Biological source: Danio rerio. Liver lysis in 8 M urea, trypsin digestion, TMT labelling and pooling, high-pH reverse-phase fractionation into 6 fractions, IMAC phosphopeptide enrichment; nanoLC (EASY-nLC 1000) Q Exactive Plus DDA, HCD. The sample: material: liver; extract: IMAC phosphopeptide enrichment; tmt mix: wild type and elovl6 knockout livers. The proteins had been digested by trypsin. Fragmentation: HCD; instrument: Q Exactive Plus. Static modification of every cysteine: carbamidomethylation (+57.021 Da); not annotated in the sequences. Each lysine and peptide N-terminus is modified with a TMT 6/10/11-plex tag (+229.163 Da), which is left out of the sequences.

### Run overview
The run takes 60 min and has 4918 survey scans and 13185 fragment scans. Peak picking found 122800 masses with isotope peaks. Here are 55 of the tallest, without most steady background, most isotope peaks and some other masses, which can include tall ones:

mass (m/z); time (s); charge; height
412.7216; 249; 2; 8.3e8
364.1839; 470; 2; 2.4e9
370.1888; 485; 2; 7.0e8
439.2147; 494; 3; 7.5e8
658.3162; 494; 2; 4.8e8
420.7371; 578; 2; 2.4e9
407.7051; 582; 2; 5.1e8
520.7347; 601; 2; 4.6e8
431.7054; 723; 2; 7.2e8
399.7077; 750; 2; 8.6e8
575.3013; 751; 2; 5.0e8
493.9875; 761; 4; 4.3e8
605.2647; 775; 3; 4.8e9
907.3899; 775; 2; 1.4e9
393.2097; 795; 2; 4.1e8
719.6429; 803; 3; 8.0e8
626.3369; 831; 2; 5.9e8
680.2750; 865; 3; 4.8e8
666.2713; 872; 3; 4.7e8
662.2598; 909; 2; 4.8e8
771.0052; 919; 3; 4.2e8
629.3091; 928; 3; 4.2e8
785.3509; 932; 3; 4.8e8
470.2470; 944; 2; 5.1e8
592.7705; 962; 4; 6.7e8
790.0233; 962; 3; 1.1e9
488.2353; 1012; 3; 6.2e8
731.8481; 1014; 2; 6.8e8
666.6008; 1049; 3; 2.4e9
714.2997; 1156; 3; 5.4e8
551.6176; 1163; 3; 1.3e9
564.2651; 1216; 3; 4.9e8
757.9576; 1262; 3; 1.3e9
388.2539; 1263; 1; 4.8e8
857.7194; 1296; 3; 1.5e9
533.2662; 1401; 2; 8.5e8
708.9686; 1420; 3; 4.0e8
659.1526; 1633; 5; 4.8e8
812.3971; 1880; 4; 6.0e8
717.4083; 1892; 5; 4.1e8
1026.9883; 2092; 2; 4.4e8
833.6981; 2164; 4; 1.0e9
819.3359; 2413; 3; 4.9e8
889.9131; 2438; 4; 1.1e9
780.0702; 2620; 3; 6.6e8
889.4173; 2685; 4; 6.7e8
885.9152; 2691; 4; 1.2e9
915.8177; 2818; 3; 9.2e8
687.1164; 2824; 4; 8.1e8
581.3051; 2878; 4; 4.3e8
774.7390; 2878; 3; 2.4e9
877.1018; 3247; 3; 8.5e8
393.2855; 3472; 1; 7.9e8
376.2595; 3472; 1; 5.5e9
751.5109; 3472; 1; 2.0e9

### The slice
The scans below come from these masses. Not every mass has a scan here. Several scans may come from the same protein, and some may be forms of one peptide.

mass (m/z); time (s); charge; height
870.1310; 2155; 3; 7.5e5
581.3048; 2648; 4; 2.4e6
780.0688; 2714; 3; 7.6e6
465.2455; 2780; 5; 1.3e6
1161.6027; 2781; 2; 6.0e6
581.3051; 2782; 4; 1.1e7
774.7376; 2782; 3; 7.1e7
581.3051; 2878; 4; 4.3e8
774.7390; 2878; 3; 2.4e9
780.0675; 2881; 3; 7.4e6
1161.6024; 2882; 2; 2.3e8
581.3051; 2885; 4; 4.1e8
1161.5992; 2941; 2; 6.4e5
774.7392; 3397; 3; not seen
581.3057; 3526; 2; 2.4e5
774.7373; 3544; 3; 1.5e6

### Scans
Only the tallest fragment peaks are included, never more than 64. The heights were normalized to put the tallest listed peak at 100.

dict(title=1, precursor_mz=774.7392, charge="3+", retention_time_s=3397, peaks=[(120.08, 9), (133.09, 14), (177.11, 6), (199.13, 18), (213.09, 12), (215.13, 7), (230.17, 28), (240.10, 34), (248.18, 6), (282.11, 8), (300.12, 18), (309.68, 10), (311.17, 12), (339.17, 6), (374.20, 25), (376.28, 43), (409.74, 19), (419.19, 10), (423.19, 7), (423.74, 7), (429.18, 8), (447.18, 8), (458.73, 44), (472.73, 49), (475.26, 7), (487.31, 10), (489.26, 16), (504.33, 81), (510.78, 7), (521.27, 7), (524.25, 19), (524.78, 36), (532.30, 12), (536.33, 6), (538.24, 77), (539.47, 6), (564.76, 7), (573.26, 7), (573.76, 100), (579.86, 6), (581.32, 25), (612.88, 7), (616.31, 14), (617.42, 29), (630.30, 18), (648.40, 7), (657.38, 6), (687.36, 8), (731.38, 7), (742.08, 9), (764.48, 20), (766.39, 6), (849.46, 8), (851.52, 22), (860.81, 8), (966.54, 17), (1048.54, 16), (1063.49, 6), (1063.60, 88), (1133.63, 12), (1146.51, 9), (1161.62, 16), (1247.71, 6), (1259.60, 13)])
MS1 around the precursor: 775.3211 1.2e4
Fragment ions: F immonium (120.08), internal-PD (213.09), whole tag (230.17), internal-PDS-18 (282.11), internal-PDS (300.12), b3-98^2+ (309.68), b4-98^2+ (374.20), y1 (376.28), b4^2+ (423.19), b5-98^2+ (423.74), internal-PDSF (447.18), b5^2+ (472.73), y6-17^2+ (475.26), y2-17 (487.31), b6-98^2+ (489.26), y2 (504.33), b7-98^2+ (524.78), y7^2+ (532.30), b6^2+ (538.24), b7-18^2+ (564.76), b7^2+ (573.76), b8-98^2+ (581.32), y3 (617.42), b8^2+ (630.30), b10-98^2+ (687.36), precursor-98^3+ (742.08), y4 (764.48), y5 (851.52), y6 (966.54), b7-98 (1048.54), y7 (1063.60), b7 (1146.51), b8-98 (1161.62), y9 (1247.71), b8 (1259.60)
Proposed peptides: {"RYS(ph)EVMALPDSFIQK": "99%"}
From: Pyruvate kinase (pklr, Q7SXK3)

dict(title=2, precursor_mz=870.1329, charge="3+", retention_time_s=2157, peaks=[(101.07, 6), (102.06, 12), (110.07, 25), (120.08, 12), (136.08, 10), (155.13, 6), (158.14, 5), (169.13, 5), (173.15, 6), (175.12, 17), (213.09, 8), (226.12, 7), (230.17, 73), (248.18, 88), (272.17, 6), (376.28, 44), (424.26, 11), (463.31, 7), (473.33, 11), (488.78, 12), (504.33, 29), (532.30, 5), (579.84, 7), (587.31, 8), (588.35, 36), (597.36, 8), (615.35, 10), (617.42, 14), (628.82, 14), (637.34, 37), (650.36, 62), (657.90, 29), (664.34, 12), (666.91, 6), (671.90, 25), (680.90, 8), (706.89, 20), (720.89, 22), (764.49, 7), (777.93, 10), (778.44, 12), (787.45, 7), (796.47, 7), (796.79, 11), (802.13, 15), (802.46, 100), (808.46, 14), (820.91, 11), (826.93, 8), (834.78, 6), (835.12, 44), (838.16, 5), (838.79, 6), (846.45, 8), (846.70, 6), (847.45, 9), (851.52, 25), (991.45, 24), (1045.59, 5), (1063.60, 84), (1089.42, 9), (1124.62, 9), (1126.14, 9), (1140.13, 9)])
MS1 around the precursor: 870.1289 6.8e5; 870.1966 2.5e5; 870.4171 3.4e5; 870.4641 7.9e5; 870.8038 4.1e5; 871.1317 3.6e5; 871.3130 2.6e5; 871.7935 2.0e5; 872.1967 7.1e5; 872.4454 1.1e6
Fragment ions: Q immonium (101.07), E immonium (102.06), F immonium (120.08), Y immonium (136.08), whole tag (230.17), y1 (376.28), y2 (504.33), y7^2+ (532.30), y8-18^2+ (579.84), y9-18^2+ (615.35), y3 (617.42), y4 (764.49), y13-98^2+ (846.45), y5 (851.52), y7-18 (1045.59), y7 (1063.60)
Proposed peptides: {"IRRYS(ph)EVM(ox)ALPDSFIQK with an M+1 precursor": "60%", "IRRY(ph)SEVM(ox)ALPDSFIQK with an M+1 precursor": "20%"}
The peaks do not settle the modification site.
From: Pyruvate kinase (pklr, Q7SXK3), if the peptide is right

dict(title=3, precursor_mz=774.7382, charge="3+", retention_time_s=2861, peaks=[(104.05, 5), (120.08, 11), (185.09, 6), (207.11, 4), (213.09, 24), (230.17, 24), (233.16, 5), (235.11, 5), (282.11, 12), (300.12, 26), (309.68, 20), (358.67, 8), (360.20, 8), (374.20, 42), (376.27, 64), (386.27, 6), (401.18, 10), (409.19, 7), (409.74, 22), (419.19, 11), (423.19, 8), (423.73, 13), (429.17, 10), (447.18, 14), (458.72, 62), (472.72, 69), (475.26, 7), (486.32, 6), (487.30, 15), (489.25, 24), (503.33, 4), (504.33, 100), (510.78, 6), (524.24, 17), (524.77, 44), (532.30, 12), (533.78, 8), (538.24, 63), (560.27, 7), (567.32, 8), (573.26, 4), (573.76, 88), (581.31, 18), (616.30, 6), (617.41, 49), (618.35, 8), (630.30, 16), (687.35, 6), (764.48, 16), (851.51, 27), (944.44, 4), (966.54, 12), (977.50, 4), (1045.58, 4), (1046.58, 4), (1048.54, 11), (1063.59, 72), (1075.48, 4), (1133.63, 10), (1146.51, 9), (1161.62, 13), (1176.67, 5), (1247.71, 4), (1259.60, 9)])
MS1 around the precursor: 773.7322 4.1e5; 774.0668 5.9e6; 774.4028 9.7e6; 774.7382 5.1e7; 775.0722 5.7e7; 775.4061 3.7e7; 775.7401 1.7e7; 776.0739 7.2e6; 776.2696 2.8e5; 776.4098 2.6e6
Same precursor as scan 1, but 9 min earlier. Recurring here: scan 1's y2, y3, y4, y5, y6, y7, y7^2+ and y9.
Fragment ions: M immonium (104.05), F immonium (120.08), internal-PD-28 (185.09), internal-SF-28 (207.11), internal-PD (213.09), whole tag (230.17), internal-SF (235.11), internal-PDS-18 (282.11), internal-PDS (300.12), b3-98^2+ (309.68), b3^2+ (358.67), b4-98^2+ (374.20), y1 (376.27), b1 (386.27), b4^2+ (423.19), b5-98^2+ (423.73), internal-PDSF (447.18), b5^2+ (472.72), y6-17^2+ (475.26), y2-18 (486.32), y2-17 (487.30), b6-98^2+ (489.25), y2 (504.33), b7-98^2+ (524.77), y7^2+ (532.30), b6^2+ (538.24), internal-PDSFI (560.27), b7^2+ (573.76), b8-98^2+ (581.31), y3 (617.41), b3-98 (618.35), b8^2+ (630.30), b10-98^2+ (687.35), y4 (764.48), y5 (851.51), b5 (944.44), y6 (966.54), b6-98 (977.50), y7-18 (1045.58), y7-18 iso1 (1046.58), b7-98 (1048.54), y7 (1063.59), b6 (1075.48), b7 (1146.51), b8-98 (1161.62), y8 (1176.67), y9 (1247.71), b8 (1259.60)
Proposed peptides: {"RYS(ph)EVMALPDSFIQK": "99%"}
From: Pyruvate kinase (pklr, Q7SXK3)

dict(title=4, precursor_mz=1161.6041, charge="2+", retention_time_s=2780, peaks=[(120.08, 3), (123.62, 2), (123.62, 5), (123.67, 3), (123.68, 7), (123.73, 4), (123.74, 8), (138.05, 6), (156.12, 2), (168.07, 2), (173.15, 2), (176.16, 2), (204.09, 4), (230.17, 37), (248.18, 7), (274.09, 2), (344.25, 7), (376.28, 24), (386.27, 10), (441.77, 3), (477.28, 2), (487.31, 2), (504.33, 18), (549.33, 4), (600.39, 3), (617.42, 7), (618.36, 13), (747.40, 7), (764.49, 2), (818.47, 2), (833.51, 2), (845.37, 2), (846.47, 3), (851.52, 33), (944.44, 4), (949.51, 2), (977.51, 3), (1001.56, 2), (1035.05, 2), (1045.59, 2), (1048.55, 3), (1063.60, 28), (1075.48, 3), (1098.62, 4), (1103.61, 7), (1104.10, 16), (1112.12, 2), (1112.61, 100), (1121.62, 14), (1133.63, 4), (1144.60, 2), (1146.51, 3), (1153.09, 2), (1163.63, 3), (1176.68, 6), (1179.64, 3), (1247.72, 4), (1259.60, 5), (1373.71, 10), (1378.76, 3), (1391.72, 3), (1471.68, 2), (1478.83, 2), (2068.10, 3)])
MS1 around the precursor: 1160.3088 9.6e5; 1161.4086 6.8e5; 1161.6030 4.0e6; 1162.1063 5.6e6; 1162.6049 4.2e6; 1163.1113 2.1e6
Same neutral mass as scan 3, at another charge. Recurring here: that scan's y1, y2, y3, y4, y5, y7, y8 and y9.
Fragment ions: F immonium (120.08), whole tag (230.17), y1 (376.28), b1 (386.27), y2-17 (487.31), y2 (504.33), b2 (549.33), y3-17 (600.39), y3 (617.42), b3-98 (618.36), b4-98 (747.40), y4 (764.49), y5-18 (833.51), b4 (845.37), b5-98 (846.47), y5 (851.52), b5 (944.44), y6-17 (949.51), b6-98 (977.51), y7-18 (1045.59), b7-98 (1048.55), y7 (1063.60), b6 (1075.48), precursor-98^2+ (1112.61), b7 (1146.51), precursor-17^2+ (1153.09), y8 (1176.68), y9 (1247.72), b8 (1259.60), b10-98 (1373.71), y10 (1378.76), b10 (1471.68)
Proposed peptides: {"RYS(ph)EVMALPDSFIQK": "99%"}
From: Pyruvate kinase (pklr, Q7SXK3)

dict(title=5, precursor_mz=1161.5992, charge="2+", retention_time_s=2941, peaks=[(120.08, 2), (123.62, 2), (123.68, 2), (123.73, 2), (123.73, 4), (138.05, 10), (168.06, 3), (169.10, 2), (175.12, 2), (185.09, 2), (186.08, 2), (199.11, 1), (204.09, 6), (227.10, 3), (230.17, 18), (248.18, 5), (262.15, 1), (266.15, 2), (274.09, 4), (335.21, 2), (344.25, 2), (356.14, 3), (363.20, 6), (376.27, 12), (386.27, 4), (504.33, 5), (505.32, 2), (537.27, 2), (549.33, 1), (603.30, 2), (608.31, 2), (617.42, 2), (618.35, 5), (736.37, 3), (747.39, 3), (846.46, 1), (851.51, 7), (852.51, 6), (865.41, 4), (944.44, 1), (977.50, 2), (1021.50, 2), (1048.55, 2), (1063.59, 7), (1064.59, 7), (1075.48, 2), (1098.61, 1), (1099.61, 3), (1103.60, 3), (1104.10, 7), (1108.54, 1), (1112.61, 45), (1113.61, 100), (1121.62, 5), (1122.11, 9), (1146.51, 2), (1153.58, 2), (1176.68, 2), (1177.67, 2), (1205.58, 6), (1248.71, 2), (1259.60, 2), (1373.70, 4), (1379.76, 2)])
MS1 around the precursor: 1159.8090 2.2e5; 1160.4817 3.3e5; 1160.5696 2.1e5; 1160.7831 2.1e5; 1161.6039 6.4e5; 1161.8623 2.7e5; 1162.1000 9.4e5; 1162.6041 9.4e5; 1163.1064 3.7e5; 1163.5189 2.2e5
Same neutral mass as scan 3, in a different charge state. The peaks in common include scan 3's b7, b8, y1, y2, y3, y5, y7 and y8.
Fragment ions: F immonium (120.08), whole tag (230.17), y1 (376.27), b1 (386.27), y2 (504.33), b2 (549.33), y3 (617.42), b3-98 (618.35), b4-98 (747.39), b5-98 (846.46), y5 (851.51), b5 (944.44), b6-98 (977.50), b7-98 (1048.55), y7 (1063.59), y7 iso1 (1064.59), b6 (1075.48), precursor-98^2+ (1112.61), b7 (1146.51), y8 (1176.68), y8 iso1 (1177.67), b8 (1259.60), b10-98 (1373.70)
Proposed peptides: {"RYS(ph)EVMALPDSFIQK": "99%"}
From: Pyruvate kinase (pklr, Q7SXK3)

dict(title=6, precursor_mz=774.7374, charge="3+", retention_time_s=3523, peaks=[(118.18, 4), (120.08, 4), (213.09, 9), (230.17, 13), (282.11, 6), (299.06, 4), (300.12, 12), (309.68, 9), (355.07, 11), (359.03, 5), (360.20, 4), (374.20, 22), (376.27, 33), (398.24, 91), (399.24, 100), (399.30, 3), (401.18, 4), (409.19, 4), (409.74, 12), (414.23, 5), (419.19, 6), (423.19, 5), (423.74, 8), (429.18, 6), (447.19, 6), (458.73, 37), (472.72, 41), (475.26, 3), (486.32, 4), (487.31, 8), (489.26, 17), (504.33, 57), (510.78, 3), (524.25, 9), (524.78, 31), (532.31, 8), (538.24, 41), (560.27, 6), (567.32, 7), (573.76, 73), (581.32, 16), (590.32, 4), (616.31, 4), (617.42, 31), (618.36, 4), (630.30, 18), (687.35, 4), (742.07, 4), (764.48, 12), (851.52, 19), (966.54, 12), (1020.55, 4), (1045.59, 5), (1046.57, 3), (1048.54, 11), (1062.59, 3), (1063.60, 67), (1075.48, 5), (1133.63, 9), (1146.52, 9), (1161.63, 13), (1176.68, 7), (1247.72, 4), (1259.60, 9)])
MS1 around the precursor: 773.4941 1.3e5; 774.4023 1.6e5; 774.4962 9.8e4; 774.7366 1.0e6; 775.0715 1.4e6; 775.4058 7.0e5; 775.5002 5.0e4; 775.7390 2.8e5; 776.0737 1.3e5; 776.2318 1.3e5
Same precursor as scan 3, but 11 min later. Shared peaks include scan 3's y2, y3, y4, y5, y6, y7, y8 and y9.
Fragment ions: F immonium (120.08), internal-PD (213.09), whole tag (230.17), internal-PDS-18 (282.11), internal-PDS (300.12), b3-98^2+ (309.68), b4-98^2+ (374.20), y1 (376.27), b4^2+ (423.19), b5-98^2+ (423.74), internal-PDSF (447.19), b5^2+ (472.72), y6-17^2+ (475.26), y2-18 (486.32), y2-17 (487.31), b6-98^2+ (489.26), y2 (504.33), b7-98^2+ (524.78), b6^2+ (538.24), internal-PDSFI (560.27), b7^2+ (573.76), b8-98^2+ (581.32), y3 (617.42), b3-98 (618.36), b8^2+ (630.30), b10-98^2+ (687.35), precursor-98^3+ (742.07), y4 (764.48), y5 (851.52), y6 (966.54), y7-18 (1045.59), y7-17 (1046.57), b7-98 (1048.54), y7 (1063.60), b6 (1075.48), b7 (1146.52), b8-98 (1161.63), y8 (1176.68), y9 (1247.72), b8 (1259.60)
Proposed peptides: {"RYS(ph)EVMALPDSFIQK": "99%"}
From: Pyruvate kinase (pklr, Q7SXK3)

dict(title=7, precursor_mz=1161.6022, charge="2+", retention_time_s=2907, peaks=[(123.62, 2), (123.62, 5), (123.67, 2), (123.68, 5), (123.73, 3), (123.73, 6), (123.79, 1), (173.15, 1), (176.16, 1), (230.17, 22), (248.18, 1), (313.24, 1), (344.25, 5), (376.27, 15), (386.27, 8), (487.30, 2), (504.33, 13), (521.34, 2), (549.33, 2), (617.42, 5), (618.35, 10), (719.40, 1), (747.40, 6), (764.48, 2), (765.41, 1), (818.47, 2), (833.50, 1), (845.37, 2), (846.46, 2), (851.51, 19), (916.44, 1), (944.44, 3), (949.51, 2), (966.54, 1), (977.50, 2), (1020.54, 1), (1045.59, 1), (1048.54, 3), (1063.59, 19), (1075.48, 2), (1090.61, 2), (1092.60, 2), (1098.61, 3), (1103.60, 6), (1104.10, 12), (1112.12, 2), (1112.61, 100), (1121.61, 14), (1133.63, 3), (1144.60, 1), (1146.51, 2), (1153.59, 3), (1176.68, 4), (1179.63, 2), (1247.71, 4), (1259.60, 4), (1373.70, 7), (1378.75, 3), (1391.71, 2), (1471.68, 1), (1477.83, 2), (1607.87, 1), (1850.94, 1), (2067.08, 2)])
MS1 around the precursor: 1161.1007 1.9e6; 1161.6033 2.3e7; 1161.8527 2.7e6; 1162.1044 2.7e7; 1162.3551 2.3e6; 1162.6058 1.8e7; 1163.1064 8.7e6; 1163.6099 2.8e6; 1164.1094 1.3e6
Same neutral mass as scan 6, in a different charge state, but 10 min earlier. Shared peaks include scan 6's y2, y3, y4, y5, y6, y7, y8 and y9.
Fragment ions: whole tag (230.17), y1 (376.27), b1 (386.27), y2-17 (487.30), y2 (504.33), a2 (521.34), b2 (549.33), y3 (617.42), b3-98 (618.35), b4-98 (747.40), y4 (764.48), y5-18 (833.50), b4 (845.37), b5-98 (846.46), y5 (851.51), a5 (916.44), b5 (944.44), y6-17 (949.51), y6 (966.54), b6-98 (977.50), y7-18 (1045.59), b7-98 (1048.54), y7 (1063.59), b6 (1075.48), precursor-98^2+ (1112.61), b7 (1146.51), y8 (1176.68), y9 (1247.71), b8 (1259.60), b10-98 (1373.70), y10 (1378.75), b10 (1471.68), y11 (1477.83)
Proposed peptides: {"RYS(ph)EVMALPDSFIQK": "99%"}
From: Pyruvate kinase (pklr, Q7SXK3)

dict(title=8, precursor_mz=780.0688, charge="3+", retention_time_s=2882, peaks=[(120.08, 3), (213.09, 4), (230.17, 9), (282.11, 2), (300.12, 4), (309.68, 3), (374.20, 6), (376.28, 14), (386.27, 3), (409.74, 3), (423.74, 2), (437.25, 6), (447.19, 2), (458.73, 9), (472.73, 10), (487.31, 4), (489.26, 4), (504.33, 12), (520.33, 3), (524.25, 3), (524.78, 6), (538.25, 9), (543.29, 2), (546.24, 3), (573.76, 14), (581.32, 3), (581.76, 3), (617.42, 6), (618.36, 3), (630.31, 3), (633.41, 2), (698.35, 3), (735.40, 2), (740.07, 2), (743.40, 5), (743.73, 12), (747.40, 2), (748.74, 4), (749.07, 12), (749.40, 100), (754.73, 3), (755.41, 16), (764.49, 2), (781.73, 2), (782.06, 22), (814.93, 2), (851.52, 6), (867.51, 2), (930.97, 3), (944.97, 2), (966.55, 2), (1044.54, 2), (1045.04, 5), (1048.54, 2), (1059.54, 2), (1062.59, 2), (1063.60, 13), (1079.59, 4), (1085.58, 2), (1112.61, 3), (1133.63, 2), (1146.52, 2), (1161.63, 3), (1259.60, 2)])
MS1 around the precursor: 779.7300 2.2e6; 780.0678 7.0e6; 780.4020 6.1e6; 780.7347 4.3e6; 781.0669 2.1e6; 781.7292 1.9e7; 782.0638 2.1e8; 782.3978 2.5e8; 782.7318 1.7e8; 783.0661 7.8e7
Against scan 1, the neutral mass is about 15.99 Da heavier. Recurring here: scan 1's b8, b8^2+, y1, y2, y3, y4, y5 and y6. Moved by the same mass: scan 1's y7 to 1079.59.
Fragment ions: F immonium (120.08), whole tag (230.17), b3-98^2+ (309.68), b4-98^2+ (374.20), y1 (376.28), b1 (386.27), b5-98^2+ (423.74), b5^2+ (472.73), y2-17 (487.31), b6-98^2+ (489.26), y2 (504.33), b7-98^2+ (524.78), b6^2+ (538.25), b7^2+ (573.76), b8-98^2+ (581.32), y3 (617.42), b3-98 (618.36), b8^2+ (630.31), y4 (764.49), y5 (851.52), y6 (966.55), b7-98 (1048.54), y7 (1079.59), b7 (1146.52), b8-98 (1161.63), b8 (1259.60)
Proposed peptides: {"RYS(ph)EVMALP(ox)DSFIQK": "99%"}
From: Pyruvate kinase (pklr, Q7SXK3)

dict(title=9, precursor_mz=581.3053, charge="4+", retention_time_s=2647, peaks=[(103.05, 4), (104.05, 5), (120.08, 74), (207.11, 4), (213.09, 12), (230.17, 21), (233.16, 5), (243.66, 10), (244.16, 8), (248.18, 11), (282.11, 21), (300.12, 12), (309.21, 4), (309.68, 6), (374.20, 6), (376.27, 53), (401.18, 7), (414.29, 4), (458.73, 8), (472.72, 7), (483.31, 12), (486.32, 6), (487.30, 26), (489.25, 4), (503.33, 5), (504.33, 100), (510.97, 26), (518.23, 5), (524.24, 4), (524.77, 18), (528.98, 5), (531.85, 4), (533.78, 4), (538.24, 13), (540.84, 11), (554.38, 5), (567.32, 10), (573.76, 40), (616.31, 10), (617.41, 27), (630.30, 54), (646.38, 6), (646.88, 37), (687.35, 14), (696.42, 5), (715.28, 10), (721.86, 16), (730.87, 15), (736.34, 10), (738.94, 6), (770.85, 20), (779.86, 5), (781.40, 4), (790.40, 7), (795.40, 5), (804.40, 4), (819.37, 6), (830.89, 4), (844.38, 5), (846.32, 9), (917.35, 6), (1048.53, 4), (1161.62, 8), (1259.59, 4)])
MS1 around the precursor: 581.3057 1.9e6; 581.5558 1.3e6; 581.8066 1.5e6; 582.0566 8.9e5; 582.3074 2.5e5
The same neutral mass as scan 3, at another charge, but 4 min earlier. The peaks in common include scan 3's b5^2+, b6^2+, b7^2+, b8, b8^2+, y1, y2 and y3.
Fragment ions: M immonium (104.05), F immonium (120.08), internal-PD (213.09), whole tag (230.17), y2-17^2+ (244.16), internal-PDS-18 (282.11), internal-PDS (300.12), y3^2+ (309.21), b3-98^2+ (309.68), b4-98^2+ (374.20), y1 (376.27), b5^2+ (472.72), y2-18 (486.32), y2-17 (487.30), b6-98^2+ (489.25), y2 (504.33), b7-98^2+ (524.77), b6^2+ (538.24), b7^2+ (573.76), y3 (617.41), b8^2+ (630.30), b10-98^2+ (687.35), b11-98^2+ (730.87), b10^2+ (736.34), b11-18^2+ (770.85), b11^2+ (779.86), b12-98^2+ (804.40), b12-18^2+ (844.38), b7-98 (1048.53), b8-98 (1161.62), b8 (1259.59)
Proposed peptides: {"RYS(ph)EVMALPDSFIQK": "99%"}
From: Pyruvate kinase (pklr, Q7SXK3)

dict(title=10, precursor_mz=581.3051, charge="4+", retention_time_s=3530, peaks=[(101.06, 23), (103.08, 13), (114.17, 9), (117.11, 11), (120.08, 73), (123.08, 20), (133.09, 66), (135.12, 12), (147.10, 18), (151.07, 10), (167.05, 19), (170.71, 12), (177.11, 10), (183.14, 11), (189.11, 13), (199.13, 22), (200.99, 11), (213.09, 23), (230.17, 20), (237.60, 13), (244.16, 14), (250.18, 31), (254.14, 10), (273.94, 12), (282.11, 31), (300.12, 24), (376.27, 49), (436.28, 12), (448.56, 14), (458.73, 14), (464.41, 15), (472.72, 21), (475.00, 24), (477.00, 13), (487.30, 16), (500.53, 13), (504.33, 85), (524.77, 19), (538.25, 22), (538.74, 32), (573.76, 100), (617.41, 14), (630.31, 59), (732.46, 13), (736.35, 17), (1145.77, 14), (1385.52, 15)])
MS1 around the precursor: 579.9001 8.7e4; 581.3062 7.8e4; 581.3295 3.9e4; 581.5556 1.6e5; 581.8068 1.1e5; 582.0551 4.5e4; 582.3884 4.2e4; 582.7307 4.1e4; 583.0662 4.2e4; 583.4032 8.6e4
The same precursor as scan 9, but 15 min later. A modification may sit on another residue here, which would move the fragments between the two sites. The peaks in common include that scan's b5^2+, b6^2+, b7^2+, b8^2+, b10^2+, y1, y2 and y3.
Fragment ions: F immonium (120.08), internal-PD (213.09), whole tag (230.17), y2-17^2+ (244.16), internal-PDS-18 (282.11), internal-PDS (300.12), y1 (376.27), b5^2+ (472.72), y2-17 (487.30), y2 (504.33), b6^2+ (538.25), b7^2+ (573.76), y3 (617.41), b8^2+ (630.31), b10^2+ (736.35)
Proposed peptides: {"RY(ph)SEVMALPDSFIQK": "90%", "RYS(ph)EVMALPDSFIQK": "10%"}
The peaks do not settle the modification site.
From: Pyruvate kinase (pklr, Q7SXK3)

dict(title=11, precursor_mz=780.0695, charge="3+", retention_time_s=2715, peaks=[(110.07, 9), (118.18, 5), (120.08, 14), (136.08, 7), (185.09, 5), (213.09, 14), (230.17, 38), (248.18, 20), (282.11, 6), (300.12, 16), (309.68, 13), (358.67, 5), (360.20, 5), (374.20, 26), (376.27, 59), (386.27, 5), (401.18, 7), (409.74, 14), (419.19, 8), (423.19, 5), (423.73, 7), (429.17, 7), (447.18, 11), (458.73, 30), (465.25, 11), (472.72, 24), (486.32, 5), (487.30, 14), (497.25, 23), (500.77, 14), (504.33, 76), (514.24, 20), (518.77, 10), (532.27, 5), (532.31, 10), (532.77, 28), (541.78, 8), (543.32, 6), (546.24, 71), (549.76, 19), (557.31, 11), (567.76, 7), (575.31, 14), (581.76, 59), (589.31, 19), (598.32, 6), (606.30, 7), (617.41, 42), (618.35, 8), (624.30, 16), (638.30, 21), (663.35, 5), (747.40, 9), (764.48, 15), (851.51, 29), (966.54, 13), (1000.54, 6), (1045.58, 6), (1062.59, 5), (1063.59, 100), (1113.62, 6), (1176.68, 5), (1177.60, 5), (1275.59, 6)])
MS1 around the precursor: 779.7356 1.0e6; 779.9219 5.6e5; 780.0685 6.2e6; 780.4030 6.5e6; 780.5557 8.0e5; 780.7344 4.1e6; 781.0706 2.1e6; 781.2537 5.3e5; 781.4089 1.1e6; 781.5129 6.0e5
The same precursor as scan 8, but 3 min earlier. A modification may sit on another residue here, which would move the fragments between the two sites. The peaks in common include scan 8's b1, b5^2+, y1, y2, y3, y4, y5 and y6.
Fragment ions: F immonium (120.08), Y immonium (136.08), internal-PD-28 (185.09), internal-PD (213.09), whole tag (230.17), internal-PDS-18 (282.11), internal-PDS (300.12), b3-98^2+ (309.68), b3^2+ (358.67), b4-98^2+ (374.20), y1 (376.27), b1 (386.27), b4^2+ (423.19), b5-98^2+ (423.73), internal-EVM(ox)A (447.18), b5^2+ (472.72), y2-18 (486.32), y2-17 (487.30), b6-98^2+ (497.25), y2 (504.33), b7-98^2+ (532.77), b6^2+ (546.24), b7^2+ (581.76), b8-98^2+ (589.31), y3 (617.41), b3-98 (618.35), b8^2+ (638.30), y4 (764.48), y5 (851.51), y6 (966.54), y7-18 (1045.58), y7 (1063.59), y8 (1176.68), b8 (1275.59)
Proposed peptides: {"RYS(ph)EVM(ox)ALPDSFIQK": "99%"}
From: Pyruvate kinase (pklr, Q7SXK3)

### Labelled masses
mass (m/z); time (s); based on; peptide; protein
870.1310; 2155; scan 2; IRRYS(ph)EVM(ox)ALPDSFIQK with an M+1 precursor (uncertain); pklr, if the peptide is right
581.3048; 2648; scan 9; RYS(ph)EVMALPDSFIQK; pklr
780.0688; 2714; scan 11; RYS(ph)EVM(ox)ALPDSFIQK; pklr
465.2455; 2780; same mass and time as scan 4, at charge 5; RYS(ph)EVMALPDSFIQK; pklr
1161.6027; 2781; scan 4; RYS(ph)EVMALPDSFIQK; pklr
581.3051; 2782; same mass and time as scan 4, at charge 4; RYS(ph)EVMALPDSFIQK; pklr
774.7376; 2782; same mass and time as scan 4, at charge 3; RYS(ph)EVMALPDSFIQK; pklr
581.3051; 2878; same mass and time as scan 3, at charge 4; RYS(ph)EVMALPDSFIQK; pklr
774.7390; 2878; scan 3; RYS(ph)EVMALPDSFIQK; pklr
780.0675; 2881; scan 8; RYS(ph)EVMALP(ox)DSFIQK; pklr
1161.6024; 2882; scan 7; RYS(ph)EVMALPDSFIQK; pklr
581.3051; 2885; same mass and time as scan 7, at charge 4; RYS(ph)EVMALPDSFIQK; pklr
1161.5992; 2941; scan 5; RYS(ph)EVMALPDSFIQK; pklr
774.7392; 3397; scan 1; RYS(ph)EVMALPDSFIQK; pklr
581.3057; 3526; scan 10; RY(ph)SEVMALPDSFIQK (site uncertain); pklr
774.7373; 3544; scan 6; RYS(ph)EVMALPDSFIQK; pklr